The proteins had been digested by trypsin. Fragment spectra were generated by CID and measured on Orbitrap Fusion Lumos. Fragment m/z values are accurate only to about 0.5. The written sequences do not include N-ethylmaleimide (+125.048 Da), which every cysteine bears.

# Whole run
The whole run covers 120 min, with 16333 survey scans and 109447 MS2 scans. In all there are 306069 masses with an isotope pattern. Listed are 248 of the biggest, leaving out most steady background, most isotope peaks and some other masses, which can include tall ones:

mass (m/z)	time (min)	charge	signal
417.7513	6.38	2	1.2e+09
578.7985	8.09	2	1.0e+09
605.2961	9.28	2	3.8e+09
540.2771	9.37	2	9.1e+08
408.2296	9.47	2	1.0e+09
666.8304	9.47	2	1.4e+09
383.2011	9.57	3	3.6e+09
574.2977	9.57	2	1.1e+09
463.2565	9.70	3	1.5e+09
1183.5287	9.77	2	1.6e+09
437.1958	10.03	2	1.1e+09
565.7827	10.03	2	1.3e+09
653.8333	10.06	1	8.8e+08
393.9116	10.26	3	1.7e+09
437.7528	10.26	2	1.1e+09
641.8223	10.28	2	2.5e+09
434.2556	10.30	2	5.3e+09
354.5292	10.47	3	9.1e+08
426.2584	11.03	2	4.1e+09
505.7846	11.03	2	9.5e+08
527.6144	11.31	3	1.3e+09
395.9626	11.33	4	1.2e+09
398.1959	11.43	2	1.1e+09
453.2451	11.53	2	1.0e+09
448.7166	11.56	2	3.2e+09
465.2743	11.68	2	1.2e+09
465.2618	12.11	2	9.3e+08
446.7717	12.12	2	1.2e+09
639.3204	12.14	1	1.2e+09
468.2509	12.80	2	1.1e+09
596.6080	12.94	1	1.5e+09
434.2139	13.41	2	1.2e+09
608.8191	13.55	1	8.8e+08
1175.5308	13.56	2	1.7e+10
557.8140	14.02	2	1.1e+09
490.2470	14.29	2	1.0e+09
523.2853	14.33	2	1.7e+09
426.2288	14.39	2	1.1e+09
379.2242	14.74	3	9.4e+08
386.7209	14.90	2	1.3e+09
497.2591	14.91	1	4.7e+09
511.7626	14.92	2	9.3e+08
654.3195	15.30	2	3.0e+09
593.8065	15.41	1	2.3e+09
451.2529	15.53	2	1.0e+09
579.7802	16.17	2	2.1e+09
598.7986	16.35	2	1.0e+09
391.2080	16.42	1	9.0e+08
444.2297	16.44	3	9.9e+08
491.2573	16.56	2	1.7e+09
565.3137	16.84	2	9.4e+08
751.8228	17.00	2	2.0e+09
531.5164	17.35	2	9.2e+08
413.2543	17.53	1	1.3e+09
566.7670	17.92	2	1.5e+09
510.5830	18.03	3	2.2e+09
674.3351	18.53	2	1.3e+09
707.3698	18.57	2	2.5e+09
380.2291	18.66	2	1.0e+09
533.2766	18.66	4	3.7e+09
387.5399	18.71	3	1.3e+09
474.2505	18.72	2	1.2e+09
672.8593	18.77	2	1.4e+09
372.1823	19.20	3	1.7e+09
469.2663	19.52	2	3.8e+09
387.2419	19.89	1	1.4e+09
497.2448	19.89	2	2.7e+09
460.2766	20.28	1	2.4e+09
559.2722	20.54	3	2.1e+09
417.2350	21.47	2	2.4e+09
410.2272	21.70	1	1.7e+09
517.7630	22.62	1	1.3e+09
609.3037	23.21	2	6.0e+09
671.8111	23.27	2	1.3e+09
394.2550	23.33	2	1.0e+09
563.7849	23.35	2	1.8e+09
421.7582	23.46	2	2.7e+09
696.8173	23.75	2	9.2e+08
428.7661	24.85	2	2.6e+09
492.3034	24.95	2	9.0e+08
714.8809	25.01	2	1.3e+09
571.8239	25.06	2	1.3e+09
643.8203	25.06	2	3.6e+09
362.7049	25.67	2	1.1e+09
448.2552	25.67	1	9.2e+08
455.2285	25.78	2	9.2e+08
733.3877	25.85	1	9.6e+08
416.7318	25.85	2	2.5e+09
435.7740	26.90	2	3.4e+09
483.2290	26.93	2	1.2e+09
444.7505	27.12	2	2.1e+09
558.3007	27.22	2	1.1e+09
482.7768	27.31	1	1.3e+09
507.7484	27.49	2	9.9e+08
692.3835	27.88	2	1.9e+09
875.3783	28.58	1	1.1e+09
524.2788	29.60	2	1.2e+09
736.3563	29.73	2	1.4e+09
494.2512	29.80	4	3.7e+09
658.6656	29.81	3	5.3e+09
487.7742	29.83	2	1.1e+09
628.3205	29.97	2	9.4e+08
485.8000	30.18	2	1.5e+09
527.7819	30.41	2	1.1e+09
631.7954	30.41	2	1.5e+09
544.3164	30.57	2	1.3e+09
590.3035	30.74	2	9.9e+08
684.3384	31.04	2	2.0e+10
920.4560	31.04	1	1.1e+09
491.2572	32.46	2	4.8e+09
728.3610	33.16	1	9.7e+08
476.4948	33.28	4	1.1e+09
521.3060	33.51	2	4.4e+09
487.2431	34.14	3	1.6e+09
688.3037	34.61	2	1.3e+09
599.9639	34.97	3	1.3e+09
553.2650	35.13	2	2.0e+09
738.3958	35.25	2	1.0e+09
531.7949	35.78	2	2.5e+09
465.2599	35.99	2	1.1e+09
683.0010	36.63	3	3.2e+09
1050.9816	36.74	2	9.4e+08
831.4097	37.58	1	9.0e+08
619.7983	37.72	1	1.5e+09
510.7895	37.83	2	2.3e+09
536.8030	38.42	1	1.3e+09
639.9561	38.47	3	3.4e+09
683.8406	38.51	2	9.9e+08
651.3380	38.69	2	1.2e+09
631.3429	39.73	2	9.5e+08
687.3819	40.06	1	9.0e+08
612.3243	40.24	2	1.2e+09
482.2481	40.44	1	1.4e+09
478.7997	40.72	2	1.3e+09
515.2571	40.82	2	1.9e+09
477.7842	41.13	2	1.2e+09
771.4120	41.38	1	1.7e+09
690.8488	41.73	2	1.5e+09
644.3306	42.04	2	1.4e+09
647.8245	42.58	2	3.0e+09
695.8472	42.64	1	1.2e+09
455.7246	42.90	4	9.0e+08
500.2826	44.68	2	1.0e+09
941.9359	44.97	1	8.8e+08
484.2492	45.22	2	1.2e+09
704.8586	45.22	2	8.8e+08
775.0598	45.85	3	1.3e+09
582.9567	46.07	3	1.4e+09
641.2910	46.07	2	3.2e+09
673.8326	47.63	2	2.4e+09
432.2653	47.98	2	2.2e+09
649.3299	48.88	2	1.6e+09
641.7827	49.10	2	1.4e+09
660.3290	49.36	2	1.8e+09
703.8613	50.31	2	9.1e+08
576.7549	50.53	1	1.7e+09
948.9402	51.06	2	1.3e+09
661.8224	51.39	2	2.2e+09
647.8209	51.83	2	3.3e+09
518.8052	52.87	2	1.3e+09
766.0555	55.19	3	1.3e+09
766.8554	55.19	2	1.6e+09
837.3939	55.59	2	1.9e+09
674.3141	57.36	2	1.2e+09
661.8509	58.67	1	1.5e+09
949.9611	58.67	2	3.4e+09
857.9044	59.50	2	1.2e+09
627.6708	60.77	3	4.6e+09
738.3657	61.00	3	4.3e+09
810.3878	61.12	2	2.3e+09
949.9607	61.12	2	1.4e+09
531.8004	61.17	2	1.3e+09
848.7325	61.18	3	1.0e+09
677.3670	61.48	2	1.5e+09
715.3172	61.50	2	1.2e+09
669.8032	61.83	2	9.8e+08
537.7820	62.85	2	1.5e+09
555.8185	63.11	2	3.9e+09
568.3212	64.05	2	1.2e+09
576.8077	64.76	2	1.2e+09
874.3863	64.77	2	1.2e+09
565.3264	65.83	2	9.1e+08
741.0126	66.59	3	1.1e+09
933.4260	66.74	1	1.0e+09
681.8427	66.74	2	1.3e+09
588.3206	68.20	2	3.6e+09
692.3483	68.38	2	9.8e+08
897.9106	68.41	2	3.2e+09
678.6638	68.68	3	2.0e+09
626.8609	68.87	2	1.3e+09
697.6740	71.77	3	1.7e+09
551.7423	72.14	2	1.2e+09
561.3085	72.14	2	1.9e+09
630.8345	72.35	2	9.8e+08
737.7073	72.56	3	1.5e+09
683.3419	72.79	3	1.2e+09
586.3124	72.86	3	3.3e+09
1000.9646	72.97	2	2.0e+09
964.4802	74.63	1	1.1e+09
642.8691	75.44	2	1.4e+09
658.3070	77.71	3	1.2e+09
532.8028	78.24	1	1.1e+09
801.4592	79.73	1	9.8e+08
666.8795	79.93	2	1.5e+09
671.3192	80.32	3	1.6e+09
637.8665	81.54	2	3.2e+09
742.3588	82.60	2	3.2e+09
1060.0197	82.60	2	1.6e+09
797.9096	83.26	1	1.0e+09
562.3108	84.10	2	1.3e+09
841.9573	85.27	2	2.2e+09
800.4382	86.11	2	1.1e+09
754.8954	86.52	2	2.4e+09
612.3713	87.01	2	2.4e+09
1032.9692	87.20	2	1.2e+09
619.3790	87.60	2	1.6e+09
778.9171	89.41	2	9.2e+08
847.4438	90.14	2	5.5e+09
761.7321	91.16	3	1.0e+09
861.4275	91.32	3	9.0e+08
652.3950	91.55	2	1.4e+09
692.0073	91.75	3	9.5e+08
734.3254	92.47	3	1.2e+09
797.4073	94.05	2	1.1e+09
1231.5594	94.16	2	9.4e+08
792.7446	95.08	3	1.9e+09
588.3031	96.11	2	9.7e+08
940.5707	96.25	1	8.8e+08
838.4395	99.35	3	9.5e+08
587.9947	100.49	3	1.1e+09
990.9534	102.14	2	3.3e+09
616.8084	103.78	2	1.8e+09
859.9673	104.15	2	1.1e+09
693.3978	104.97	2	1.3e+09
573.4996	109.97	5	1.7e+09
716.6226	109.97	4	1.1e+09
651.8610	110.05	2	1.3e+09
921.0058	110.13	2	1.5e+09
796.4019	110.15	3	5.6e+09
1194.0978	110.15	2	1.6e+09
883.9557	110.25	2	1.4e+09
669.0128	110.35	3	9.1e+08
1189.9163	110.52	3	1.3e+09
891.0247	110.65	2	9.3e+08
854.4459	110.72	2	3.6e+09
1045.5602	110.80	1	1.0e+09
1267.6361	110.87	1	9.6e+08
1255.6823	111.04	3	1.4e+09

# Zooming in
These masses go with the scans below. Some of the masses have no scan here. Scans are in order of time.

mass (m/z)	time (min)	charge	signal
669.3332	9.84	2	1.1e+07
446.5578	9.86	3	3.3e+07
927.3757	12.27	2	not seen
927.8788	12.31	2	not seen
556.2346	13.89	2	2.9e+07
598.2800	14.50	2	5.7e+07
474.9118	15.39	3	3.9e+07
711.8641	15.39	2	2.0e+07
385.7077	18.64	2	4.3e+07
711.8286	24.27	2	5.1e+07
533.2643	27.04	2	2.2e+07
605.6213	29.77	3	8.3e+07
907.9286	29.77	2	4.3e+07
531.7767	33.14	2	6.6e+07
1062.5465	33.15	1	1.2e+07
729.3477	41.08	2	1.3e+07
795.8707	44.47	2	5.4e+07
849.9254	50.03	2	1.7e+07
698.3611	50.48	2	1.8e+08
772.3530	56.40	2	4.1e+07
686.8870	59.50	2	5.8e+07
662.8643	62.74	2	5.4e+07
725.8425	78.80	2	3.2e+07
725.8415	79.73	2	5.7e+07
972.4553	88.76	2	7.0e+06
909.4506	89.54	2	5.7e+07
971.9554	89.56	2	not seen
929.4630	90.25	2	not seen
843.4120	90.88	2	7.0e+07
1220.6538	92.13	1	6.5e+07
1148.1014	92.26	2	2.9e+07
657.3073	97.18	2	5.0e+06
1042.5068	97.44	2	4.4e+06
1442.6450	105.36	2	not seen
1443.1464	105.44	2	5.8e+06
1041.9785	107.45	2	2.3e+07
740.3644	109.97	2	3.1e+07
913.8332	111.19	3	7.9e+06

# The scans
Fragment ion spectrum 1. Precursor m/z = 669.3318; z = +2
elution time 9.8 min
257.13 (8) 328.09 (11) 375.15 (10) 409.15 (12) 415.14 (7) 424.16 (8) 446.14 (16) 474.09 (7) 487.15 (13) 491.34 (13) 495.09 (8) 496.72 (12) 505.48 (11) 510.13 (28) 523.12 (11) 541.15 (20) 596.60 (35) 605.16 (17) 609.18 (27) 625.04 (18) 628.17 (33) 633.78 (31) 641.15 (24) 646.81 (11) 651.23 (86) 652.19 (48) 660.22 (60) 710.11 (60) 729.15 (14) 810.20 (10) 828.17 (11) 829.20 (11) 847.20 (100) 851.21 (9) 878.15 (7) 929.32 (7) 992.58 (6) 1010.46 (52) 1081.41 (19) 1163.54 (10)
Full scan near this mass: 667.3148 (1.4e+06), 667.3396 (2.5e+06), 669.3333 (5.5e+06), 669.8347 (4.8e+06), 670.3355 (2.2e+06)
Annotation:
m/z 409.15: y(3)
m/z 510.13: y(4)
m/z 609.18: y(5)
m/z 710.11: y(6)
m/z 847.20: y(7)
m/z 424.16: y(7)^2
m/z 1010.46: y(8)
m/z 1081.41: y(9)
m/z 541.15: y(9)^2
m/z 605.16: y(10)^2
m/z 633.78: y(11)^2
m/z 257.13: b(3)
m/z 328.09: b(4)
m/z 491.34: b(5)
m/z 628.17: b(6)
m/z 729.15: b(7)
m/z 828.17: b(8)
m/z 929.32: b(9)
m/z 1163.54: b(11)
m/z 992.58: y(8)-18
m/z 496.72: y(8)-18^2
m/z 474.09: b(5)-17
m/z 810.20: b(8)-18
m/z 660.22: precursor-18^2
Rank 1: AGQAYHTVTAYR
Posterior probability: 0.99
Not ruled out: none close

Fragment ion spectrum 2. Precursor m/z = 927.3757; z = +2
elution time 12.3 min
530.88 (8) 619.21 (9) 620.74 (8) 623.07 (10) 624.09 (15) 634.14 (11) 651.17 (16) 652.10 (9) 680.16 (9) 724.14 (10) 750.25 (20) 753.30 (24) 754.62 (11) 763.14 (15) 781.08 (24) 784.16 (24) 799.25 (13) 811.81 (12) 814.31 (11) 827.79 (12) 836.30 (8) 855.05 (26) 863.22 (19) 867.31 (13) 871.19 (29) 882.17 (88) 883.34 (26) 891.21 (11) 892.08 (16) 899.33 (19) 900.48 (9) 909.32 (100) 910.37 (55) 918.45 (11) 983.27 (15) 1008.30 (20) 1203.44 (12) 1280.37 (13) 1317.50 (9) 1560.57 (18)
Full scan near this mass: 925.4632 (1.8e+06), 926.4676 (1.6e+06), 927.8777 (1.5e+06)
Annotation:
m/z 651.17: y(5)
m/z 814.31: y(6)
m/z 871.19: y(7)
m/z 1008.30: y(8)
m/z 1280.37: y(12)
m/z 754.62: y(13)^2
m/z 811.81: y(14)^2
m/z 983.27: b(10)
m/z 1203.44: b(12)
m/z 1317.50: b(13)
m/z 1560.57: b(15)
m/z 634.14: y(5)-17
m/z 918.45: precursor-18^2
Rank 1: GSSNCGGGTHGYNNEFK
Posterior probability: 0.99
Not ruled out: none close

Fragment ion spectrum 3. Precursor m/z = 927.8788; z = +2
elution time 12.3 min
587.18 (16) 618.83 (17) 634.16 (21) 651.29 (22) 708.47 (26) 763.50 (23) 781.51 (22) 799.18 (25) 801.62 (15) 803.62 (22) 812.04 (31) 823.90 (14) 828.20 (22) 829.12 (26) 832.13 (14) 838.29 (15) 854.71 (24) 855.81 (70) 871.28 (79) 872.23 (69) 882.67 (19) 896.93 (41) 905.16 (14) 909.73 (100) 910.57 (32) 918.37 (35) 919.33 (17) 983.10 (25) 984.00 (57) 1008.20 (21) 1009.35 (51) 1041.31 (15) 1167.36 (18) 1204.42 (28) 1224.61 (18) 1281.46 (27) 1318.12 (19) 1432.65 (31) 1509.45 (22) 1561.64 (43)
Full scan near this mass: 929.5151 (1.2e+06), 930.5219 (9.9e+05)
Annotation:
m/z 1009.35: y(8)
m/z 1167.36: y(10)
m/z 1224.61: y(11)
m/z 1281.46: y(12)
m/z 1509.45: y(13)
m/z 855.81: y(15)^2
m/z 983.10: b(10)
m/z 1432.65: b(14)
m/z 1561.64: b(15)
m/z 854.71: b(16)^2
m/z 634.16: y(5)-18
m/z 828.20: b(9)-18
m/z 829.12: b(9)-17
m/z 918.37: precursor-18^2
Rank 1: GSSNCGGGTHGYNN[Deamidated]EFK
Posterior probability: 0.40
Not ruled out: GSSNCGGGTHGYN[Deamidated]NEFK, probability 0.35

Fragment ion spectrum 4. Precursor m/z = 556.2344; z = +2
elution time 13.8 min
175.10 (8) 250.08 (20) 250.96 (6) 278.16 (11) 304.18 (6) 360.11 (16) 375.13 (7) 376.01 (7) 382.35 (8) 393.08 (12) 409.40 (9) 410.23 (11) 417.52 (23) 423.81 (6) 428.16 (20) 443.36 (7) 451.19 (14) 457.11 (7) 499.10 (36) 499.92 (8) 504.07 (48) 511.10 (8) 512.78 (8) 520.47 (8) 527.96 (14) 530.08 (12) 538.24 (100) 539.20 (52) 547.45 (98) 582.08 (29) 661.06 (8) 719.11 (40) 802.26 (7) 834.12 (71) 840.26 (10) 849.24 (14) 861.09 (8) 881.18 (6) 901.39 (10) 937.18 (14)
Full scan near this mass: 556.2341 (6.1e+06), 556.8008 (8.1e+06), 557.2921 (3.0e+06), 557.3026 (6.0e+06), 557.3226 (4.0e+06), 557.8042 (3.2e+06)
Annotation:
m/z 175.10: y(1)
m/z 304.18: y(2)
m/z 451.19: y(3)
m/z 582.08: y(4)
m/z 719.11: y(5)
m/z 360.11: y(5)^2
m/z 834.12: y(6)
m/z 417.52: y(6)^2
m/z 499.10: y(7)^2
m/z 278.16: b(2)
m/z 393.08: b(3)
m/z 530.08: b(4)
m/z 661.06: b(5)
m/z 937.18: b(7)
m/z 375.13: b(3)-18
m/z 250.08: a(2)
m/z 547.45: precursor-18^2
Rank 1: NYDHMFER
Posterior probability: 0.99
Not ruled out: none close

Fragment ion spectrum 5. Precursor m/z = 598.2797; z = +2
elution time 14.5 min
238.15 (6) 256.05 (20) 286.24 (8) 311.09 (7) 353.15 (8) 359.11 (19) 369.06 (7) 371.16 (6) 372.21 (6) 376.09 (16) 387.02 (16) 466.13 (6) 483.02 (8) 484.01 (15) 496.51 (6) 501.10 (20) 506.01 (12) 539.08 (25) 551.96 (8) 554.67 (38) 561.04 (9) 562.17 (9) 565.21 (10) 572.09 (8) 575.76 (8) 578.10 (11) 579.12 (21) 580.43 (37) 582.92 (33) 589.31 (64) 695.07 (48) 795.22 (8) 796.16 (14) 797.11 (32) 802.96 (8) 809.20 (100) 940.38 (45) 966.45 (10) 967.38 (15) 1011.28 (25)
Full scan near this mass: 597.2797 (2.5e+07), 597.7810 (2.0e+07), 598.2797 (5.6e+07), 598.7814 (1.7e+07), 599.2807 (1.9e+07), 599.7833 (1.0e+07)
Annotation:
m/z 376.09: y(3)
m/z 539.08: y(4)
m/z 695.07: y(6)
m/z 809.20: y(7)
m/z 940.38: y(8)
m/z 1011.28: y(9)
m/z 506.01: y(9)^2
m/z 554.67: y(10)^2
m/z 256.05: b(3)
m/z 387.02: b(4)
m/z 501.10: b(5)
m/z 578.10: y(5)-18
m/z 579.12: y(5)-17
m/z 238.15: b(3)-18
m/z 369.06: b(4)-18
m/z 483.02: b(5)-18
m/z 484.01: b(5)-17
m/z 359.11: a(4) or y(3)-17
m/z 589.31: precursor-18^2
Rank 1: SPAMNVGYNSR
Posterior probability: 0.99
Not ruled out: none close

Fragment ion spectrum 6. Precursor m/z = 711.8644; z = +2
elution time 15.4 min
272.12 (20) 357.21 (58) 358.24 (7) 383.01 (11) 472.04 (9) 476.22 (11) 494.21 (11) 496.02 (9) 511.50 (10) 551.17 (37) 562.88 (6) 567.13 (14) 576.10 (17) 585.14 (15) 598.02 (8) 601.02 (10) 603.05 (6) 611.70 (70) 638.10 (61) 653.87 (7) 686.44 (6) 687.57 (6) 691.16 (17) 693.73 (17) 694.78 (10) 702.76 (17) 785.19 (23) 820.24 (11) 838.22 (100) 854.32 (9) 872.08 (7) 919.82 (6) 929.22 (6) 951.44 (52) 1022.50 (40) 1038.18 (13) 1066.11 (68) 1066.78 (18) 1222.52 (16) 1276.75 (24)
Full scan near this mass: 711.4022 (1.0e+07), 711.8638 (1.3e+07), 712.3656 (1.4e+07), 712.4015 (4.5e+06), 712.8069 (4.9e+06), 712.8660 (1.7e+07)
Annotation:
m/z 357.21: y(3)
m/z 494.21: y(4)
m/z 551.17: y(5)
m/z 638.10: y(6)
m/z 838.22: y(8)
m/z 951.44: y(9)
m/z 1022.50: y(10)
m/z 576.10: y(11)^2
m/z 1222.52: y(12)
m/z 611.70: y(12)^2
m/z 272.12: b(3)
m/z 472.04: b(5)
m/z 585.14: b(6)
m/z 785.19: b(8)
m/z 872.08: b(9)
m/z 929.22: b(10)
m/z 1066.11: b(11)
m/z 1276.75: b(13)
m/z 691.16: y(7)-18
m/z 820.24: y(8)-18
m/z 383.01: b(4)-18
m/z 567.13: b(6)-18
m/z 854.32: b(9)-18
m/z 476.22: y(4)-18 or y(9)^2
m/z 702.76: precursor-18^2
m/z 358.24: y(3) iso1
Rank 1: AEAEALEASGHPLK
Posterior probability: 0.99
Not ruled out: none close

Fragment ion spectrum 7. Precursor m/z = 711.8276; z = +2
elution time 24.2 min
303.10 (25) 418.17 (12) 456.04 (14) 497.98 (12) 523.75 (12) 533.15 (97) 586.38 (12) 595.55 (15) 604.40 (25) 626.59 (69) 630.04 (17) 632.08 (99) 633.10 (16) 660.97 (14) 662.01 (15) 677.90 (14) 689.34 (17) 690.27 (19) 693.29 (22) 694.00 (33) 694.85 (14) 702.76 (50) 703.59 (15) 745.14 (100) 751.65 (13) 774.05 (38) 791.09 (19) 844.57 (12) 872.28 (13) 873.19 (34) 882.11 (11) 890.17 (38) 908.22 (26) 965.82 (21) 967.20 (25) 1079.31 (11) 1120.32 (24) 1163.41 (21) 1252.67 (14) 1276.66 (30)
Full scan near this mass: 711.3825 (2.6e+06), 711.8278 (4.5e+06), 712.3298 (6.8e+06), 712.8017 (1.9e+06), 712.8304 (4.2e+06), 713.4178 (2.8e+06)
Annotation:
m/z 303.10: y(2)
m/z 418.17: y(3)
m/z 533.15: y(4)
m/z 632.08: y(5)
m/z 745.14: y(6)
m/z 908.22: y(7)
m/z 1079.31: y(9)
m/z 662.01: y(11)^2
m/z 677.90: b(6)
m/z 791.09: b(7)
m/z 890.17: b(8)
m/z 1120.32: b(10)
m/z 497.98: b(5)-17
m/z 660.97: b(6)-17
m/z 774.05: b(7)-17
m/z 872.28: b(8)-18
m/z 873.19: b(8)-17
m/z 702.76: precursor-18^2
m/z 633.10: y(5) iso1
Rank 1: VDENGYLVDDQR
Posterior probability: 0.99
Not ruled out: none close

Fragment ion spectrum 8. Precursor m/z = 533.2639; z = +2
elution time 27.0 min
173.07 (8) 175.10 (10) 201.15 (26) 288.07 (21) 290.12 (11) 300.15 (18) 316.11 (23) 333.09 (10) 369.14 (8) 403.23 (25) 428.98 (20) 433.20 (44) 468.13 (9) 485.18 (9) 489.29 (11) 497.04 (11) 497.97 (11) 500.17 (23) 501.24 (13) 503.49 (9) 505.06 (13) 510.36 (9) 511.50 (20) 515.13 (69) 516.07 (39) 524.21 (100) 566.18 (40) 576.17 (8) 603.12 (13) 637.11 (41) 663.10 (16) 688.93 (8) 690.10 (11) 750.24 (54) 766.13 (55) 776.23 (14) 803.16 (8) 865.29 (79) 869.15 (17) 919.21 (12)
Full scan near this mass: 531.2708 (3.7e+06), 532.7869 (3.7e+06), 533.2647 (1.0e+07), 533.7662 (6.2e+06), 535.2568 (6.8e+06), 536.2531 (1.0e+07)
Annotation:
m/z 175.10: y(1)
m/z 290.12: y(2)
m/z 403.23: y(3)
m/z 566.18: y(4)
m/z 637.11: y(5)
m/z 766.13: y(6)
m/z 865.29: y(7)
m/z 433.20: y(7)^2
m/z 201.15: b(2)
m/z 300.15: b(3)
m/z 428.98: b(4)
m/z 500.17: b(5)
m/z 663.10: b(6)
m/z 776.23: b(7)
m/z 173.07: a(2)
m/z 524.21: precursor-18^2
Rank 1: AEVEAYLDR
Posterior probability: 0.99
Not ruled out: none close

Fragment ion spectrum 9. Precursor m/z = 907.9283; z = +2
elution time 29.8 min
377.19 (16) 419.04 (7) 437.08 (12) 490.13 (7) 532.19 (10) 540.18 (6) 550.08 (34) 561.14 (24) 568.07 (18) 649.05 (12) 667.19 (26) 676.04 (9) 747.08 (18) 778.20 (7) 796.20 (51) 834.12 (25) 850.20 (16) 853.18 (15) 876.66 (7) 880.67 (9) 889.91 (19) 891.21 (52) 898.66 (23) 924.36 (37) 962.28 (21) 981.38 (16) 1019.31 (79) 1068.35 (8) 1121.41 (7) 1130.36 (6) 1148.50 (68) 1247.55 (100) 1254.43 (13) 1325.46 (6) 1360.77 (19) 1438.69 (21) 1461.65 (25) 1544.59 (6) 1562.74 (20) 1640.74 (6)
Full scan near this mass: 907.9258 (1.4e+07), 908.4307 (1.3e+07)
Annotation:
m/z 377.19: y(3)
m/z 490.13: y(4)
m/z 561.14: y(5)
m/z 676.04: y(6)
m/z 747.08: y(7)
m/z 834.12: y(8)
m/z 891.21: y(9)
m/z 962.28: y(10)
m/z 1019.31: y(11)
m/z 1148.50: y(12)
m/z 1247.55: y(13)
m/z 1360.77: y(14)
m/z 1461.65: y(15)
m/z 1562.74: y(16)
m/z 850.20: y(17)^2
m/z 568.07: b(5)
m/z 667.19: b(6)
m/z 796.20: b(7)
m/z 853.18: b(8)
m/z 924.36: b(9)
m/z 981.38: b(10)
m/z 1068.35: b(11)
m/z 1254.43: b(13)
m/z 1325.46: b(14)
m/z 1438.69: b(15)
m/z 1640.74: b(17)
m/z 1130.36: y(12)-18
m/z 1544.59: y(16)-18
m/z 437.08: b(4)-18
m/z 550.08: b(5)-18
m/z 649.05: b(6)-18
m/z 778.20: b(7)-18
m/z 1121.41: b(12)-18
m/z 540.18: a(5)
m/z 898.66: precursor-18^2
Rank 1: DHTTIVEGAGSADAISDR
Posterior probability: 0.99
Not ruled out: none close

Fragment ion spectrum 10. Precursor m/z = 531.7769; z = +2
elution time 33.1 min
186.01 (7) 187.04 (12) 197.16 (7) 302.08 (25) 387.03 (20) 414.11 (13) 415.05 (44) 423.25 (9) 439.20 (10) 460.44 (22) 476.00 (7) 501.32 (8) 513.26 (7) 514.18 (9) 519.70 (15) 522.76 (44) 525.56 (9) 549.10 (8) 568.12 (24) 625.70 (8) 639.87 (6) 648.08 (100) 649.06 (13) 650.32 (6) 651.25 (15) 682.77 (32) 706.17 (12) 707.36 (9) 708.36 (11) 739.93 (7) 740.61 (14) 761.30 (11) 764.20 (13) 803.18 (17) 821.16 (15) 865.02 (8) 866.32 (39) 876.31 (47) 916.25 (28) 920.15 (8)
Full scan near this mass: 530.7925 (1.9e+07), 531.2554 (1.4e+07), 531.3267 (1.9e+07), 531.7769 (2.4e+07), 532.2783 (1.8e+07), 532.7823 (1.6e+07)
Annotation:
m/z 423.25: y(3)
m/z 648.08: y(5)
m/z 761.30: y(6)
m/z 876.31: y(7)
m/z 187.04: b(2)
m/z 302.08: b(3)
m/z 415.05: b(4)
m/z 803.18: b(7)
m/z 916.25: b(8)
m/z 387.03: a(4)
m/z 522.76: precursor-18^2
m/z 649.06: y(5) iso1
Rank 1: GEDLPQYIK
Posterior probability: 0.99
Not ruled out: none close

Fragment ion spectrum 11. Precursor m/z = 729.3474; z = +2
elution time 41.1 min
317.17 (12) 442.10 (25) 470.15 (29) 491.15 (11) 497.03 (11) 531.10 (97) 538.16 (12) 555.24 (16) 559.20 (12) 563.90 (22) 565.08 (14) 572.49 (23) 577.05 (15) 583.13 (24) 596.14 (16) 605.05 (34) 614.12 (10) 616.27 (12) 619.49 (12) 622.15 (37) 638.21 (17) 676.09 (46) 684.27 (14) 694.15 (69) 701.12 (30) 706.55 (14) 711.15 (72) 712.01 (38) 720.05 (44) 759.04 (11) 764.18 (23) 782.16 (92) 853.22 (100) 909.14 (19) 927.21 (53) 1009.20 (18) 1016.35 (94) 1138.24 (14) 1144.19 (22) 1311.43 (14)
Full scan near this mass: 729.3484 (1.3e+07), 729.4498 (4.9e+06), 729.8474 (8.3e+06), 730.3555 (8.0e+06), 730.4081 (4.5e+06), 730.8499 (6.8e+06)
Annotation:
m/z 491.15: y(5)
m/z 638.21: y(6)
m/z 782.16: y(8)
m/z 853.22: y(9)
m/z 1016.35: y(10)
m/z 1144.19: y(11)
m/z 572.49: y(11)^2
m/z 622.15: y(12)^2
m/z 442.10: b(4)
m/z 605.05: b(5)
m/z 676.09: b(6)
m/z 1311.43: b(13)
m/z 764.18: y(8)-18
m/z 577.05: a(5)
m/z 720.05: precursor-18^2
Rank 1: VDVQYAGSFSDAAK
Posterior probability: 0.99
Not ruled out: none close

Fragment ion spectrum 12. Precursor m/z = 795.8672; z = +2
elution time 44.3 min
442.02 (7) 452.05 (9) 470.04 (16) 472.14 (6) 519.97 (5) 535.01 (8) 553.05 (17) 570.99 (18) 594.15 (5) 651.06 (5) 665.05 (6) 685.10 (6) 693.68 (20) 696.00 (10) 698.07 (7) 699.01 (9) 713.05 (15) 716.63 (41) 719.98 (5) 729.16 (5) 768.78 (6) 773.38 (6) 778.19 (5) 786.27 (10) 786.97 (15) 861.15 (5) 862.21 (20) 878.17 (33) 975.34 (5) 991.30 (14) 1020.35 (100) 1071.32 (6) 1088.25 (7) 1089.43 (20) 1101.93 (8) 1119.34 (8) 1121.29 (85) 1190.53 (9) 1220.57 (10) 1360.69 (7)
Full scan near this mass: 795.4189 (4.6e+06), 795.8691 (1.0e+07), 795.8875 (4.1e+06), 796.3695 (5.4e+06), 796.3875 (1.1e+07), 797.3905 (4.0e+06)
Annotation:
m/z 594.15: y(5)
m/z 665.05: y(6)
m/z 1020.35: y(9)
m/z 1121.29: y(10)
m/z 1220.57: y(11)
m/z 716.63: y(13)^2
m/z 470.04: b(5)
m/z 570.99: b(6)
m/z 452.05: b(5)-18
m/z 553.05: b(6)-18
m/z 442.02: a(5)
m/z 786.97: precursor-18^2
Rank 1: TGPDVTPEEAADNFK
Posterior probability: 0.90
Not ruled out: none close

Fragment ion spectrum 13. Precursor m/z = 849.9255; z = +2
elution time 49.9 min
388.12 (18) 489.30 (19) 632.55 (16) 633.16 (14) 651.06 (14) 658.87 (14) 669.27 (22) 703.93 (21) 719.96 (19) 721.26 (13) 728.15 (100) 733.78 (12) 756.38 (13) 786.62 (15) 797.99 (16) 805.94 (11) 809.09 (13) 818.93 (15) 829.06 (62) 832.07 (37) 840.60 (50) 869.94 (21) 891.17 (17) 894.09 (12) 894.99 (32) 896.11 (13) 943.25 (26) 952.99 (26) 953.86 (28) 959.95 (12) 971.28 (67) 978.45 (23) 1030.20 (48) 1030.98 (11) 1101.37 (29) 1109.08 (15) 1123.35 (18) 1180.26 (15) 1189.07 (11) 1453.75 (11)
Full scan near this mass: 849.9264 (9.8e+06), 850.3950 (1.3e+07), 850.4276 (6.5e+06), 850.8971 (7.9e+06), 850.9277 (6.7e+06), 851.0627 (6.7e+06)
Annotation:
m/z 388.12: y(4)
m/z 489.30: y(5)
m/z 728.15: y(8)
m/z 829.06: y(9)
m/z 943.25: y(10)
m/z 1030.20: y(11)
m/z 1101.37: y(12)
m/z 669.27: b(6)
m/z 756.38: b(7)
m/z 971.28: b(9)
m/z 651.06: b(6)-18
m/z 840.60: precursor-18^2
Rank 1: SYIFSASNTPAATAAAR
Posterior probability: 0.99
Not ruled out: none close

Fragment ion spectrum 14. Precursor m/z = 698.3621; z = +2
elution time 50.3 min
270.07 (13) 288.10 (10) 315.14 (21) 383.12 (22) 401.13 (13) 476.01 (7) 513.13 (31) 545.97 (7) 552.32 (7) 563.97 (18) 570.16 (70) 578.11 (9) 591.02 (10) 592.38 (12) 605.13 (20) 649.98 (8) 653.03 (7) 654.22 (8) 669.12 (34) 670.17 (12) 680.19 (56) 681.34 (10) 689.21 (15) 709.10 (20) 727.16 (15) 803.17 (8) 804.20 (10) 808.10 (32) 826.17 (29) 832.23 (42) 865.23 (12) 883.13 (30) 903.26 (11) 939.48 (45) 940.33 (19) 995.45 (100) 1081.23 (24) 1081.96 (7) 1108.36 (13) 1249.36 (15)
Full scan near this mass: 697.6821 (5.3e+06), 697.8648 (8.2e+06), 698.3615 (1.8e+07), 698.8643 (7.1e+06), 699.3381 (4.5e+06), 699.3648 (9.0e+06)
Annotation:
m/z 315.14: y(3)
m/z 513.13: y(5)
m/z 570.16: y(6)
m/z 669.12: y(7)
m/z 832.23: y(8)
m/z 995.45: y(9)
m/z 1108.36: y(10)
m/z 605.13: y(11)^2
m/z 288.10: b(3)
m/z 401.13: b(4)
m/z 563.97: b(5)
m/z 727.16: b(6)
m/z 826.17: b(7)
m/z 883.13: b(8)
m/z 1081.23: b(10)
m/z 1249.36: b(12)
m/z 552.32: y(6)-18
m/z 270.07: b(3)-18
m/z 383.12: b(4)-18
m/z 545.97: b(5)-18
m/z 709.10: b(6)-18
m/z 808.10: b(7)-18
m/z 865.23: b(8)-18
m/z 689.21: precursor-18^2
m/z 670.17: y(7) iso1
Rank 1: DATIYYVGPTPAK
Posterior probability: 0.99
Not ruled out: none close

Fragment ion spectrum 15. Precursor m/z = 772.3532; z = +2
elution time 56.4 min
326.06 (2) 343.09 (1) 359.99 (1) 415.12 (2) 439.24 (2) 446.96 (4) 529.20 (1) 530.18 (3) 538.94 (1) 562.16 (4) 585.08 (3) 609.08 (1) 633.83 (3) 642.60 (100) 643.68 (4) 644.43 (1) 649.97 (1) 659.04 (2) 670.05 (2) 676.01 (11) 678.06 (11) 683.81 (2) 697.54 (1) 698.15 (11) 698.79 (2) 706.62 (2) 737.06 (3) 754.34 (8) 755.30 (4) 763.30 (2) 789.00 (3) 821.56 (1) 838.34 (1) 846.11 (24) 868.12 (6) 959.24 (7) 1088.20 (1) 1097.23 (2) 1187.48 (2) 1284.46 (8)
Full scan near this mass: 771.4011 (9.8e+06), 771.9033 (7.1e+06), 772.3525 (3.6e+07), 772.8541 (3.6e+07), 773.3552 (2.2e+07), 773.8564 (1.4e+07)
Annotation:
m/z 446.96: y(5)
m/z 562.16: y(6)
m/z 676.01: y(7)
m/z 846.11: y(9)
m/z 959.24: y(10)
m/z 1284.46: y(12)
m/z 642.60: y(12)^2
m/z 678.06: y(13)^2
m/z 706.62: y(14)^2
m/z 585.08: b(5)
m/z 698.15: b(6)
m/z 868.12: b(8)
m/z 659.04: y(7)-17
m/z 633.83: y(12)-18^2
m/z 737.06: b(7)-18
m/z 670.05: a(6)
m/z 763.30: precursor-18^2
Rank 1: MGAPCIGINDSGGAR
Posterior probability: 0.99
Not ruled out: none close

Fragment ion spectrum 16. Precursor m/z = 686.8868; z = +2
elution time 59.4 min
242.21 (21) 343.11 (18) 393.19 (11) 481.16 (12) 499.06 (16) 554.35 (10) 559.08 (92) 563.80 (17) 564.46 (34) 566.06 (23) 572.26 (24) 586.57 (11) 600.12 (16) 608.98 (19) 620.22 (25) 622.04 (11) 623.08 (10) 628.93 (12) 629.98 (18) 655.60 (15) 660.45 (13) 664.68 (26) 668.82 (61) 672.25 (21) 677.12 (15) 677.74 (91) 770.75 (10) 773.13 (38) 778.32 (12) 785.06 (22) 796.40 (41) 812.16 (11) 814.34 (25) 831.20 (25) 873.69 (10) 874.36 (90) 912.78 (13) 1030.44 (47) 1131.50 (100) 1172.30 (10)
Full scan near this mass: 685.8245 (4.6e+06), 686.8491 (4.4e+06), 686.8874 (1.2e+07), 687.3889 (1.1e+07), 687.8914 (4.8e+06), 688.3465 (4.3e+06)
Annotation:
m/z 559.08: y(5)
m/z 672.25: y(6)
m/z 773.13: y(7)
m/z 874.36: y(8)
m/z 1030.44: y(10)
m/z 1131.50: y(11)
m/z 343.11: b(3)
m/z 499.06: b(5)
m/z 600.12: b(6)
m/z 814.34: b(8)
m/z 481.16: b(5)-18
m/z 796.40: b(8)-18
m/z 572.26: a(6)
m/z 677.74: precursor-18^2
Rank 1: LQTGVTTLPDLSK
Posterior probability: 0.99
Not ruled out: none close

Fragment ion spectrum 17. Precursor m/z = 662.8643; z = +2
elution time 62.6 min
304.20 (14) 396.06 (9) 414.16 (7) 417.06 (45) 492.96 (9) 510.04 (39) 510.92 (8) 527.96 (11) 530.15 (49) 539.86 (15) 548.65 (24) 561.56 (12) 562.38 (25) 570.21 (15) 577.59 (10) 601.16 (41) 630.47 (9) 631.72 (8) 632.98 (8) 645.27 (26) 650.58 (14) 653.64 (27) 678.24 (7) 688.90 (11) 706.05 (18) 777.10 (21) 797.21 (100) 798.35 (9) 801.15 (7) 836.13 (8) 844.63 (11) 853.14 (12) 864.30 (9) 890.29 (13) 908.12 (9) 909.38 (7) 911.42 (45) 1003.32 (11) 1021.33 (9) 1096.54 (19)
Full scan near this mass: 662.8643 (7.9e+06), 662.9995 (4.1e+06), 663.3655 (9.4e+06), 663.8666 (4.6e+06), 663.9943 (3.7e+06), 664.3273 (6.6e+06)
Annotation:
m/z 304.20: y(2)
m/z 417.06: y(3)
m/z 530.15: y(4)
m/z 601.16: y(5)
m/z 797.21: y(7)
m/z 911.42: y(8)
m/z 1096.54: y(10)
m/z 548.65: y(10)^2
m/z 414.16: b(4)
m/z 527.96: b(5)
m/z 908.12: b(9)
m/z 1021.33: b(10)
m/z 396.06: b(4)-18
m/z 510.04: b(5)-18
m/z 706.05: b(7)-18
m/z 777.10: b(8)-18
m/z 890.29: b(9)-18
m/z 1003.32: b(10)-18
m/z 653.64: precursor-18^2
m/z 798.35: y(7) iso1
Rank 1: EVGQNPVALLER
Posterior probability: 0.99
Not ruled out: none close

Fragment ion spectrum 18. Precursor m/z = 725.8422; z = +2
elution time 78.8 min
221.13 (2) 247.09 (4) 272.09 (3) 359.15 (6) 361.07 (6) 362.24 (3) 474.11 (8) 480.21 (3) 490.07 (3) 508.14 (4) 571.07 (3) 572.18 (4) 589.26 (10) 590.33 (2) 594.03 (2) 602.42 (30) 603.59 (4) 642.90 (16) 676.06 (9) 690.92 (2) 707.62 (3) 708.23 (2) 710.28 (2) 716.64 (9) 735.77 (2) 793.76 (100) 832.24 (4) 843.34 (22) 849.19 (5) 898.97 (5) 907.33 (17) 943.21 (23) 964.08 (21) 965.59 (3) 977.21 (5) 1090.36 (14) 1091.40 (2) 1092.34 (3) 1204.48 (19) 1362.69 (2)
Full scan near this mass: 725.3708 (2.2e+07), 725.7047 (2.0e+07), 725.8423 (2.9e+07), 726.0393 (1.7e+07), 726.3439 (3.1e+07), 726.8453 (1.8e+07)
Annotation:
m/z 272.09: y(2)
m/z 359.15: y(3)
m/z 474.11: y(4)
m/z 943.21: y(7)
m/z 1090.36: y(8)
m/z 1204.48: y(9)
m/z 676.06: y(10)^2
m/z 247.09: b(2)
m/z 361.07: b(3)
m/z 508.14: b(4)
m/z 849.19: b(6)
m/z 977.21: b(7)
m/z 1092.34: b(8)
m/z 490.07: b(4)-18
m/z 832.24: b(6)-17
m/z 480.21: a(4)
m/z 602.42: y(5) or y(9)^2
m/z 716.64: precursor-18^2
m/z 1091.40: y(8) iso1
Rank 1: VFNFCIQDSPR
Posterior probability: 0.99
Not ruled out: none close

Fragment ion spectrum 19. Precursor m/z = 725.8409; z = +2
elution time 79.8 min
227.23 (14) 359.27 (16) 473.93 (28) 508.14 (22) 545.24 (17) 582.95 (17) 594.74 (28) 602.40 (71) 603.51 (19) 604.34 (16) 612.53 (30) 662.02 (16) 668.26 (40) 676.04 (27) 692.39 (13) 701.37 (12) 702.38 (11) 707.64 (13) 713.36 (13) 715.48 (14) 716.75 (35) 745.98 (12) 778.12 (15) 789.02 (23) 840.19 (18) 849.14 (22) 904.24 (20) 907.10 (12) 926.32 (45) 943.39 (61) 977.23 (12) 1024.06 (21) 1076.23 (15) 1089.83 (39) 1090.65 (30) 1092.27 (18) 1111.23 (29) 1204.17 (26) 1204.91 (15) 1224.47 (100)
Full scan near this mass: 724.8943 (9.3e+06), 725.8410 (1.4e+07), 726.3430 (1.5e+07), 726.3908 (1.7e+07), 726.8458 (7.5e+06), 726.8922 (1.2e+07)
The same precursor as scan 18. Recurring here: that scan's b(4), b(6), b(7), b(8), y(3), y(4) and y(7).
Annotation:
m/z 359.27: y(3)
m/z 473.93: y(4)
m/z 602.40: y(5)
m/z 715.48: y(6)
m/z 943.39: y(7)
m/z 508.14: b(4)
m/z 849.14: b(6)
m/z 977.23: b(7)
m/z 1092.27: b(8)
m/z 926.32: y(7)-17
m/z 716.75: precursor-18^2
m/z 603.51: y(5) iso1
Rank 1: VFNFCIQDSPR
Posterior probability: 0.99
Not ruled out: none close

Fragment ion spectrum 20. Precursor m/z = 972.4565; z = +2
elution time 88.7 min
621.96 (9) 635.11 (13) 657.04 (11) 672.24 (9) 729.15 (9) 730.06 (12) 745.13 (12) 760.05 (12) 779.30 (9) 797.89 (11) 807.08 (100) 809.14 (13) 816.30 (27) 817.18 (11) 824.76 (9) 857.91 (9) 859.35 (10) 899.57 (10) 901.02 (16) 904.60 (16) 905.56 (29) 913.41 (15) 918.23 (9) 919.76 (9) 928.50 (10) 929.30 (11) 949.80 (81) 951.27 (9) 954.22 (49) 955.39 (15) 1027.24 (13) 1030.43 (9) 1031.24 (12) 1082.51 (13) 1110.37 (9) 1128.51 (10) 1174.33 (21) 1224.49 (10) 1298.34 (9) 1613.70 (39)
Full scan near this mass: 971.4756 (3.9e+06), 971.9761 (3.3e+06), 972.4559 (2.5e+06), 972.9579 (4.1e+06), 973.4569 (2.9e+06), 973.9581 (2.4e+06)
Annotation:
m/z 672.24: y(7)
m/z 729.15: y(8)
m/z 816.30: y(9)
m/z 929.30: y(10)
m/z 1030.43: y(11)
m/z 857.91: y(17)^2
m/z 913.41: b(8)
m/z 817.18: y(9) iso1
Rank 1: DLWGGGCVTISGPSNGAAR picked at isotope +1
Posterior probability: 0.90
Not ruled out: none close

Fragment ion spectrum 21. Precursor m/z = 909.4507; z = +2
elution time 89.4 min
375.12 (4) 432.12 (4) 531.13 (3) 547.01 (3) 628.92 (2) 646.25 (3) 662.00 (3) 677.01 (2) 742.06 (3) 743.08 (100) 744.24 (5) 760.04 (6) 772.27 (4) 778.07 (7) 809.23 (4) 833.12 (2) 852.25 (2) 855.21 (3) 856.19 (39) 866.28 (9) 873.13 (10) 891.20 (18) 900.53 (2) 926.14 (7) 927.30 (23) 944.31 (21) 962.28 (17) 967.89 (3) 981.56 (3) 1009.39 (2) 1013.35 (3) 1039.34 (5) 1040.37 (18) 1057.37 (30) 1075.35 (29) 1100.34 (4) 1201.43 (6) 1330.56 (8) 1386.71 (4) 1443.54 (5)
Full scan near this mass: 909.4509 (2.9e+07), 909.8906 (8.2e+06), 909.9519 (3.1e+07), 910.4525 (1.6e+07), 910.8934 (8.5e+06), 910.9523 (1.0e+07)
Annotation:
m/z 432.12: y(3)
m/z 531.13: y(4)
m/z 646.25: y(5)
m/z 743.08: y(6)
m/z 856.19: y(7)
m/z 927.30: y(8)
m/z 1040.37: y(9)
m/z 778.07: b(7)
m/z 891.20: b(8)
m/z 962.28: b(9)
m/z 1075.35: b(10)
m/z 1386.71: b(13)
m/z 760.04: b(7)-18
m/z 873.13: b(8)-18
m/z 944.31: b(9)-18
m/z 1057.37: b(10)-18
m/z 744.24: y(6) iso1
Rank 1: TMSTDEILALPDVQER
Posterior probability: 0.90
Not ruled out: none close

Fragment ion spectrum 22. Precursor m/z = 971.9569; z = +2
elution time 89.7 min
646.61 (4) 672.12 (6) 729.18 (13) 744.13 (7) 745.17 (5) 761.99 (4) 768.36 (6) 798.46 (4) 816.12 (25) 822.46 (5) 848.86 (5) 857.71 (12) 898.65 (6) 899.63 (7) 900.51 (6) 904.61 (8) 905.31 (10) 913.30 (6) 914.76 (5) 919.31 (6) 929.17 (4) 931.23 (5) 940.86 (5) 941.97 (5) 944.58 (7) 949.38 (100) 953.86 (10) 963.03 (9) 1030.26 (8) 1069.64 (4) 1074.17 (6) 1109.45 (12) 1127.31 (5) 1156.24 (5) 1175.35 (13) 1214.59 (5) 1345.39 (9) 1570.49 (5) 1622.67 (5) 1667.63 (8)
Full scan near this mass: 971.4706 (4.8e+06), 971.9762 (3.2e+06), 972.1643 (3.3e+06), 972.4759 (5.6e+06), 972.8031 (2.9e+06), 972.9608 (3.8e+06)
Annotation:
m/z 672.12: y(7)
m/z 729.18: y(8)
m/z 816.12: y(9)
m/z 929.17: y(10)
m/z 1030.26: y(11)
m/z 857.71: y(17)^2
m/z 913.30: b(8)
m/z 1127.31: b(10)
m/z 1214.59: b(11)
m/z 905.31: y(18)-18^2
m/z 1109.45: b(10)-18
m/z 963.03: precursor-18^2
Rank 1: DLWGGGCVTISGPSNGAAR
Posterior probability: 0.90
Not ruled out: none close

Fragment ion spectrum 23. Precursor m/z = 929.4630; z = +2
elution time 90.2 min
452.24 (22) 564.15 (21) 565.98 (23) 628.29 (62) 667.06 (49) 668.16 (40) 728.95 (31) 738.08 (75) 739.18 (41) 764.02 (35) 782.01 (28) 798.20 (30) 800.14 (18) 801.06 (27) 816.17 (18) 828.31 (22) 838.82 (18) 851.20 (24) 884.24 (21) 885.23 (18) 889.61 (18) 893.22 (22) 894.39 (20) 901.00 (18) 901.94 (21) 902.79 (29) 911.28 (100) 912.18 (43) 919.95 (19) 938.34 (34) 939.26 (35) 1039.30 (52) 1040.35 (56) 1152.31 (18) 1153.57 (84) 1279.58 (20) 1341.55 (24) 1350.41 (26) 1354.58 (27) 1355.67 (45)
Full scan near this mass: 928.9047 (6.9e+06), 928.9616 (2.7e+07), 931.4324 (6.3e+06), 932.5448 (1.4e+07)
Annotation:
m/z 452.24: y(3)
m/z 565.98: y(4)
m/z 667.06: y(5)
m/z 738.08: y(6)
m/z 851.20: y(7)
m/z 938.34: y(8)
m/z 1039.30: y(9)
m/z 1152.31: y(10)
m/z 800.14: b(8)-18
m/z 801.06: b(8)-17
m/z 919.95: precursor-18^2
m/z 739.18: y(6) iso1
Rank 1: TTSLNGMLTSLATNYNR picked at isotope +1
Posterior probability: 0.95
Not ruled out: none close

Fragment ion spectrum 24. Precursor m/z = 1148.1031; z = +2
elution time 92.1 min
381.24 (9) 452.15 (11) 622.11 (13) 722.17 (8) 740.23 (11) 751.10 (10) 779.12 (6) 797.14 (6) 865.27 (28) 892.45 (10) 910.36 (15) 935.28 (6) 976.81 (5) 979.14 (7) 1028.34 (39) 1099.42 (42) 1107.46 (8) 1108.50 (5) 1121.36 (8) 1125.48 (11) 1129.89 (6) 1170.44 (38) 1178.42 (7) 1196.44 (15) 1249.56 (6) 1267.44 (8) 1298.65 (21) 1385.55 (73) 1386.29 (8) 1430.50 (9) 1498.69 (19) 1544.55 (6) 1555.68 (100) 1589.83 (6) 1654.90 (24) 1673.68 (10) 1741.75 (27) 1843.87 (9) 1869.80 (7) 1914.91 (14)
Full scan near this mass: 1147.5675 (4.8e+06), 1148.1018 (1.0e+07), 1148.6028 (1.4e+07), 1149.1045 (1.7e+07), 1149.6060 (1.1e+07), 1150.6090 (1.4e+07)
Annotation:
m/z 381.24: y(3)
m/z 452.15: y(4)
m/z 622.11: y(6)
m/z 751.10: y(7)
m/z 865.27: y(8)
m/z 1028.34: y(9)
m/z 1099.42: y(10)
m/z 1170.44: y(11)
m/z 1298.65: y(12)
m/z 1385.55: y(13)
m/z 1498.69: y(14)
m/z 1555.68: y(15)
m/z 1654.90: y(16)
m/z 1741.75: y(17)
m/z 1869.80: y(18)
m/z 935.28: y(18)^2
m/z 740.23: b(8)
m/z 797.14: b(9)
m/z 910.36: b(10)
m/z 1125.48: b(12)
m/z 1196.44: b(13)
m/z 1267.44: b(14)
m/z 1430.50: b(15)
m/z 1544.55: b(16)
m/z 1673.68: b(17)
m/z 1843.87: b(19)
m/z 1914.91: b(20)
m/z 722.17: b(8)-18
m/z 892.45: b(10)-18
m/z 1107.46: b(12)-18
m/z 1178.42: b(13)-18
m/z 1249.56: b(14)-18
Rank 1: LGIAAQSVGLSQAAYNEGLAYAK
Posterior probability: 0.99
Not ruled out: none close

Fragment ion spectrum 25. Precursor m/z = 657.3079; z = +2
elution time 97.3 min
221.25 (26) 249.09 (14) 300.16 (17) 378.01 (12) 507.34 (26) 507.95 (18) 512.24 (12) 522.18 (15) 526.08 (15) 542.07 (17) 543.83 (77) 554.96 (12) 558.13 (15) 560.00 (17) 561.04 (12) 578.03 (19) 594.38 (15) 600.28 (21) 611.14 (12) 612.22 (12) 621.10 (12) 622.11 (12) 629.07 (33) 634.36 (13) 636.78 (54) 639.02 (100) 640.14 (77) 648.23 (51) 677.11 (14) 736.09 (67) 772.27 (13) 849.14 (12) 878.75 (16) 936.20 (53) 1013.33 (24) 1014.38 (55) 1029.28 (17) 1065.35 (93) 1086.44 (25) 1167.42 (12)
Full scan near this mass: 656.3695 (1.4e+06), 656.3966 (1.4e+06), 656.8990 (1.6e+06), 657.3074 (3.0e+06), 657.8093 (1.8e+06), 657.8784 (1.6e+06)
Annotation:
m/z 522.18: y(3)
m/z 636.78: y(4)
m/z 736.09: y(5)
m/z 849.14: y(6)
m/z 936.20: y(7)
m/z 1065.35: y(8)
m/z 249.09: b(2)
m/z 378.01: b(3)
m/z 578.03: b(5)
m/z 677.11: b(6)
m/z 1167.42: b(9)
m/z 560.00: b(5)-18
m/z 648.23: precursor-18^2
Rank 1: TFESLVDFCK
Posterior probability: 0.99
Not ruled out: none close

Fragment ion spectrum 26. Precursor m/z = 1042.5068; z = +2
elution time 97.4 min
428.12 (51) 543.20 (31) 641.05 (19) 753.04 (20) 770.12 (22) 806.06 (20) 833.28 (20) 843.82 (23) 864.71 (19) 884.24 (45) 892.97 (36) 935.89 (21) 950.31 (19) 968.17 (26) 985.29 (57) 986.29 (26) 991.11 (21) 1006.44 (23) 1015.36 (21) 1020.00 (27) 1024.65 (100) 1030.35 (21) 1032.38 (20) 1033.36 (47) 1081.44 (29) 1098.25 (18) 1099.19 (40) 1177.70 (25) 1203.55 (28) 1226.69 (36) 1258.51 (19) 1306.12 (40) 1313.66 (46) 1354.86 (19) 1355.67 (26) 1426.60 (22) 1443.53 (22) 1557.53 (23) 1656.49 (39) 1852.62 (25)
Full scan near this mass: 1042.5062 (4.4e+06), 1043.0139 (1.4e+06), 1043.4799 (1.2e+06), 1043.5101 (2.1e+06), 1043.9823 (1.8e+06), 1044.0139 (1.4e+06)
Annotation:
m/z 428.12: y(4)
m/z 543.20: y(5)
m/z 770.12: y(7)
m/z 884.24: y(8)
m/z 985.29: y(9)
m/z 1098.25: y(10)
m/z 1226.69: y(11)
m/z 1313.66: y(12)
m/z 1426.60: y(13)
m/z 892.97: y(17)^2
m/z 1099.19: b(10)
m/z 1656.49: b(15)
m/z 1852.62: b(17)
m/z 641.05: b(6)-17
m/z 753.04: b(7)-18
m/z 968.17: b(9)-18
m/z 1081.44: b(10)-18 or y(10)-17
m/z 1033.36: precursor-18^2
Rank 1: ACADATLSQITNNIDPVGR
Posterior probability: 0.99
Not ruled out: none close

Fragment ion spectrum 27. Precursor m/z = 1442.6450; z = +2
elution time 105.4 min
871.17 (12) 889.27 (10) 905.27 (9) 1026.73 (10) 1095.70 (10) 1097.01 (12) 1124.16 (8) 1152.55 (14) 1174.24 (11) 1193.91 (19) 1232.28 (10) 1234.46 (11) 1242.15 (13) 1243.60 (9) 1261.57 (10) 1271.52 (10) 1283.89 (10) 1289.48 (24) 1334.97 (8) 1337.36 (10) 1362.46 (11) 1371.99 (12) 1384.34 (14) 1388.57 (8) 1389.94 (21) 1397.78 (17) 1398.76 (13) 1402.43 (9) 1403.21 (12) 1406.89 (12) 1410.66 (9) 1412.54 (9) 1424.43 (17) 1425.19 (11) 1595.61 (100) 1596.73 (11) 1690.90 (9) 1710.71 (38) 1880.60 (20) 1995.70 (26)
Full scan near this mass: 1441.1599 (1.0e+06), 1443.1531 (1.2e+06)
Annotation:
m/z 1595.61: y(13)
m/z 1710.71: y(14)
m/z 1880.60: y(16)
m/z 1995.70: y(17)
m/z 1242.15: y(22)^2
m/z 1334.97: y(24)^2
m/z 889.27: b(9)
m/z 1289.48: b(13)
m/z 1337.36: y(10)-17
m/z 1424.43: y(11)-17
m/z 1271.52: b(13)-18
m/z 1596.73: y(13) iso1
Rank 1: NTADTSVTVDGLDPGSSYECSVWVEK
Posterior probability: 0.60
Not ruled out: none close

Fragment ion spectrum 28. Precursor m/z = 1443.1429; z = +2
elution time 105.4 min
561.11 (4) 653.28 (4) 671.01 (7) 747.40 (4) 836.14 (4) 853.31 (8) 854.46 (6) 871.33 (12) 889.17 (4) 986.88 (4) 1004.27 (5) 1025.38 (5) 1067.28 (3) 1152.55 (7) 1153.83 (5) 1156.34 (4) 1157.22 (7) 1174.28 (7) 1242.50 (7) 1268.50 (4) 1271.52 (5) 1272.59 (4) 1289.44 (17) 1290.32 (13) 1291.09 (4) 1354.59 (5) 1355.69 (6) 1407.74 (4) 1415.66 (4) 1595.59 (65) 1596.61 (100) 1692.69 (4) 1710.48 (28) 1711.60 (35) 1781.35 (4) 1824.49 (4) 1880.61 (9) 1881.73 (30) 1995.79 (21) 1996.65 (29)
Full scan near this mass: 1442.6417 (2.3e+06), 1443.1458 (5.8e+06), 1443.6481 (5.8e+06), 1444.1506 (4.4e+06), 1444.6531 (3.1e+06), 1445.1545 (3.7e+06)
Annotation:
m/z 561.11: y(4)
m/z 747.40: y(6)
m/z 1354.59: y(10)
m/z 1595.59: y(13)
m/z 1710.48: y(14)
m/z 1880.61: y(16)
m/z 1995.79: y(17)
m/z 889.17: b(9)
m/z 1004.27: b(10)
m/z 1174.28: b(12)
m/z 1289.44: b(13)
m/z 1692.69: y(14)-18
m/z 671.01: b(7)-18
m/z 871.33: b(9)-18
m/z 1156.34: b(12)-18
m/z 1157.22: b(12)-17
m/z 1271.52: b(13)-18
m/z 1415.66: a(15)
m/z 1881.73: a(19)
m/z 1272.59: b(13)-18 iso1
m/z 1290.32: b(13) iso1
m/z 1711.60: y(14) iso1
m/z 1996.65: y(17) iso1
Rank 1: NTADTSVTVDGLDPGSSYECSVWVEK picked at isotope +1
Posterior probability: 0.90
Not ruled out: none close

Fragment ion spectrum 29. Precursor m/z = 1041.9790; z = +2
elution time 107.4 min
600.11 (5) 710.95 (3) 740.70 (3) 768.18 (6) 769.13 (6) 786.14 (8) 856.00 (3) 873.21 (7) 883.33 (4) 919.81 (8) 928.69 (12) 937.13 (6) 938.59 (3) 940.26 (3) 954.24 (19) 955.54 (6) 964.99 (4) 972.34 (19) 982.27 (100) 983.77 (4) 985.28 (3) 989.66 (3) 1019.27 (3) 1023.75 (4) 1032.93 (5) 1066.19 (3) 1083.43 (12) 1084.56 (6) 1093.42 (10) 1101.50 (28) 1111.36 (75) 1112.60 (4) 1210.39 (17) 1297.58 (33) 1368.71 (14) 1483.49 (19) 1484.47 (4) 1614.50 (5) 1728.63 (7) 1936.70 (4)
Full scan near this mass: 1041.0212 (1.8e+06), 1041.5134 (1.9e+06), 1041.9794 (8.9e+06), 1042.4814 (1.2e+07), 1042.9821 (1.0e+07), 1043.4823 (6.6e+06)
Annotation:
m/z 982.27: y(7)
m/z 1111.36: y(8)
m/z 1210.39: y(9)
m/z 1297.58: y(10)
m/z 1483.49: y(12)
m/z 1614.50: y(13)
m/z 1728.63: y(14)
m/z 928.69: y(15)^2
m/z 985.28: y(16)^2
m/z 600.11: b(5)
m/z 786.14: b(7)
m/z 873.21: b(8)
m/z 972.34: b(9)
m/z 1101.50: b(10)
m/z 1936.70: b(16)
m/z 1093.42: y(8)-18
m/z 919.81: y(15)-18^2
m/z 768.18: b(7)-18
m/z 954.24: b(9)-18
m/z 1083.43: b(10)-18
m/z 1032.93: precursor-18^2
m/z 1084.56: b(10)-18 iso1
m/z 1484.47: y(12) iso1
Rank 1: LIQNMDASVEPCTDFFK
Posterior probability: 0.99
Not ruled out: none close

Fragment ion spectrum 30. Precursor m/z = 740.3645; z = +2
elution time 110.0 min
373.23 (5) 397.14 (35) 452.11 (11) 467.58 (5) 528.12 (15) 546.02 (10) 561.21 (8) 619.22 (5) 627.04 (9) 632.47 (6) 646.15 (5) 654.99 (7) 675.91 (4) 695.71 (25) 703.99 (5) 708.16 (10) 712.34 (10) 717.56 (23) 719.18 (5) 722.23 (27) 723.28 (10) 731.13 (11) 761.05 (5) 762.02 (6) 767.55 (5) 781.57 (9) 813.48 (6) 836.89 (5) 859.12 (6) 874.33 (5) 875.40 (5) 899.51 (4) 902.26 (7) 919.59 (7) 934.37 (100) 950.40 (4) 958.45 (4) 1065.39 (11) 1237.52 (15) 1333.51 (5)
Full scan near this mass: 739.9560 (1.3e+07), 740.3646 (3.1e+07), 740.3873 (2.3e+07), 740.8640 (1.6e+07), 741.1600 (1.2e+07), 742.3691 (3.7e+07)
Annotation:
m/z 373.23: y(3)
m/z 561.21: y(5)
m/z 708.16: y(6)
m/z 934.37: y(8)
m/z 467.58: y(8)^2
m/z 1065.39: y(9)
m/z 1237.52: y(11)
m/z 619.22: y(11)^2
m/z 675.91: y(12)^2
m/z 546.02: b(5)
m/z 397.14: b(4)-18
m/z 528.12: b(5)-18
m/z 902.26: b(8)-17
m/z 731.13: precursor-18^2
Rank 1: ELGDMPEFGMILK
Posterior probability: 0.99
Not ruled out: none close

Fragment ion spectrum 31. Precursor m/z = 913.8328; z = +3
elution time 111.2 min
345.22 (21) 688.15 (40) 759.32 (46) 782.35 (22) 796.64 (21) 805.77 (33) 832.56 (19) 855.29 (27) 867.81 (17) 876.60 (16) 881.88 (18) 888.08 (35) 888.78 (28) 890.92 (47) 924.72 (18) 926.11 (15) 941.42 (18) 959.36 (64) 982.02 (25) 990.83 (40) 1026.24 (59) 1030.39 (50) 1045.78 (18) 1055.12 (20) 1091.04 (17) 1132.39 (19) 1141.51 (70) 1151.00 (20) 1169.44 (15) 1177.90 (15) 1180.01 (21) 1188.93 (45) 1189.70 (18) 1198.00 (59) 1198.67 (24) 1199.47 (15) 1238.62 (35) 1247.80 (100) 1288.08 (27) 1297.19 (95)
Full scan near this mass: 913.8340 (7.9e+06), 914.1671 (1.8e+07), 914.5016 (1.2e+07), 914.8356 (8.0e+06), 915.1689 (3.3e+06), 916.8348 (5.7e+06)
Annotation:
m/z 345.22: y(3)
m/z 688.15: y(6)
m/z 759.32: y(7)
m/z 888.08: y(8)
m/z 959.36: y(9)
m/z 1030.39: y(10)
m/z 805.77: b(14)^2
m/z 855.29: b(15)^2
m/z 890.92: b(16)^2
m/z 990.83: b(18)^2
m/z 1026.24: b(19)^2
m/z 1091.04: b(20)^2
m/z 1141.51: b(21)^2
m/z 1198.00: b(22)^2
m/z 1247.80: b(23)^2
m/z 1297.19: b(24)^2
m/z 941.42: y(9)-18
m/z 881.88: b(16)-18^2
m/z 982.02: b(18)-18^2
m/z 1132.39: b(21)-18^2
m/z 1188.93: b(22)-18^2
m/z 1238.62: b(23)-18^2
m/z 1288.08: b(24)-18^2
Rank 1: ILTDHLNLFVDLSEVAAEAETLVVK
Posterior probability: 0.90
Not ruled out: none close

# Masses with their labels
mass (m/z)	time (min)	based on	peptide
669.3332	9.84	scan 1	AGQAYHTVTAYR
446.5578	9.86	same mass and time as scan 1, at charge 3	AGQAYHTVTAYR
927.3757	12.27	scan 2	GSSNCGGGTHGYNNEFK
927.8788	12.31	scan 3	GSSNCGGGTHGYNN[Deamidated]EFK (only a guess)
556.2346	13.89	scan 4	NYDHMFER
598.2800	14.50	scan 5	SPAMNVGYNSR
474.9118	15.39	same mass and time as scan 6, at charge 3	AEAEALEASGHPLK
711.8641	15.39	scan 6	AEAEALEASGHPLK
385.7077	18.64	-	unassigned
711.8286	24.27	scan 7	VDENGYLVDDQR
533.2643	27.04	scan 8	AEVEAYLDR
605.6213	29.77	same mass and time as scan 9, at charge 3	DHTTIVEGAGSADAISDR
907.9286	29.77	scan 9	DHTTIVEGAGSADAISDR
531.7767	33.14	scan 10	GEDLPQYIK
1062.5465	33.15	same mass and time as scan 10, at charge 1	GEDLPQYIK
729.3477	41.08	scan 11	VDVQYAGSFSDAAK
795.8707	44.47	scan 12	TGPDVTPEEAADNFK
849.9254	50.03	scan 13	SYIFSASNTPAATAAAR
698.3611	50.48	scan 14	DATIYYVGPTPAK
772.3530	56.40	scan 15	MGAPCIGINDSGGAR
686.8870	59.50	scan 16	LQTGVTTLPDLSK
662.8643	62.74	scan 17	EVGQNPVALLER
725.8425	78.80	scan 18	VFNFCIQDSPR
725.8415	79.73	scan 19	VFNFCIQDSPR
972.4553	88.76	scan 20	DLWGGGCVTISGPSNGAAR picked at isotope +1
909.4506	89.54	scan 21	TMSTDEILALPDVQER
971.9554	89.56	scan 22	DLWGGGCVTISGPSNGAAR
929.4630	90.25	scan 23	TTSLNGMLTSLATNYNR picked at isotope +1
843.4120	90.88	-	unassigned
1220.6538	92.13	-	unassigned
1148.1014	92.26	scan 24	LGIAAQSVGLSQAAYNEGLAYAK
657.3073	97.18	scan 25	TFESLVDFCK
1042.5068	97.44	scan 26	ACADATLSQITNNIDPVGR
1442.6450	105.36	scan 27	NTADTSVTVDGLDPGSSYECSVWVEK (uncertain)
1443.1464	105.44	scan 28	NTADTSVTVDGLDPGSSYECSVWVEK picked at isotope +1
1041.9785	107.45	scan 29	LIQNMDASVEPCTDFFK
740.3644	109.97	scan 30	ELGDMPEFGMILK
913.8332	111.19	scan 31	ILTDHLNLFVDLSEVAAEAETLVVK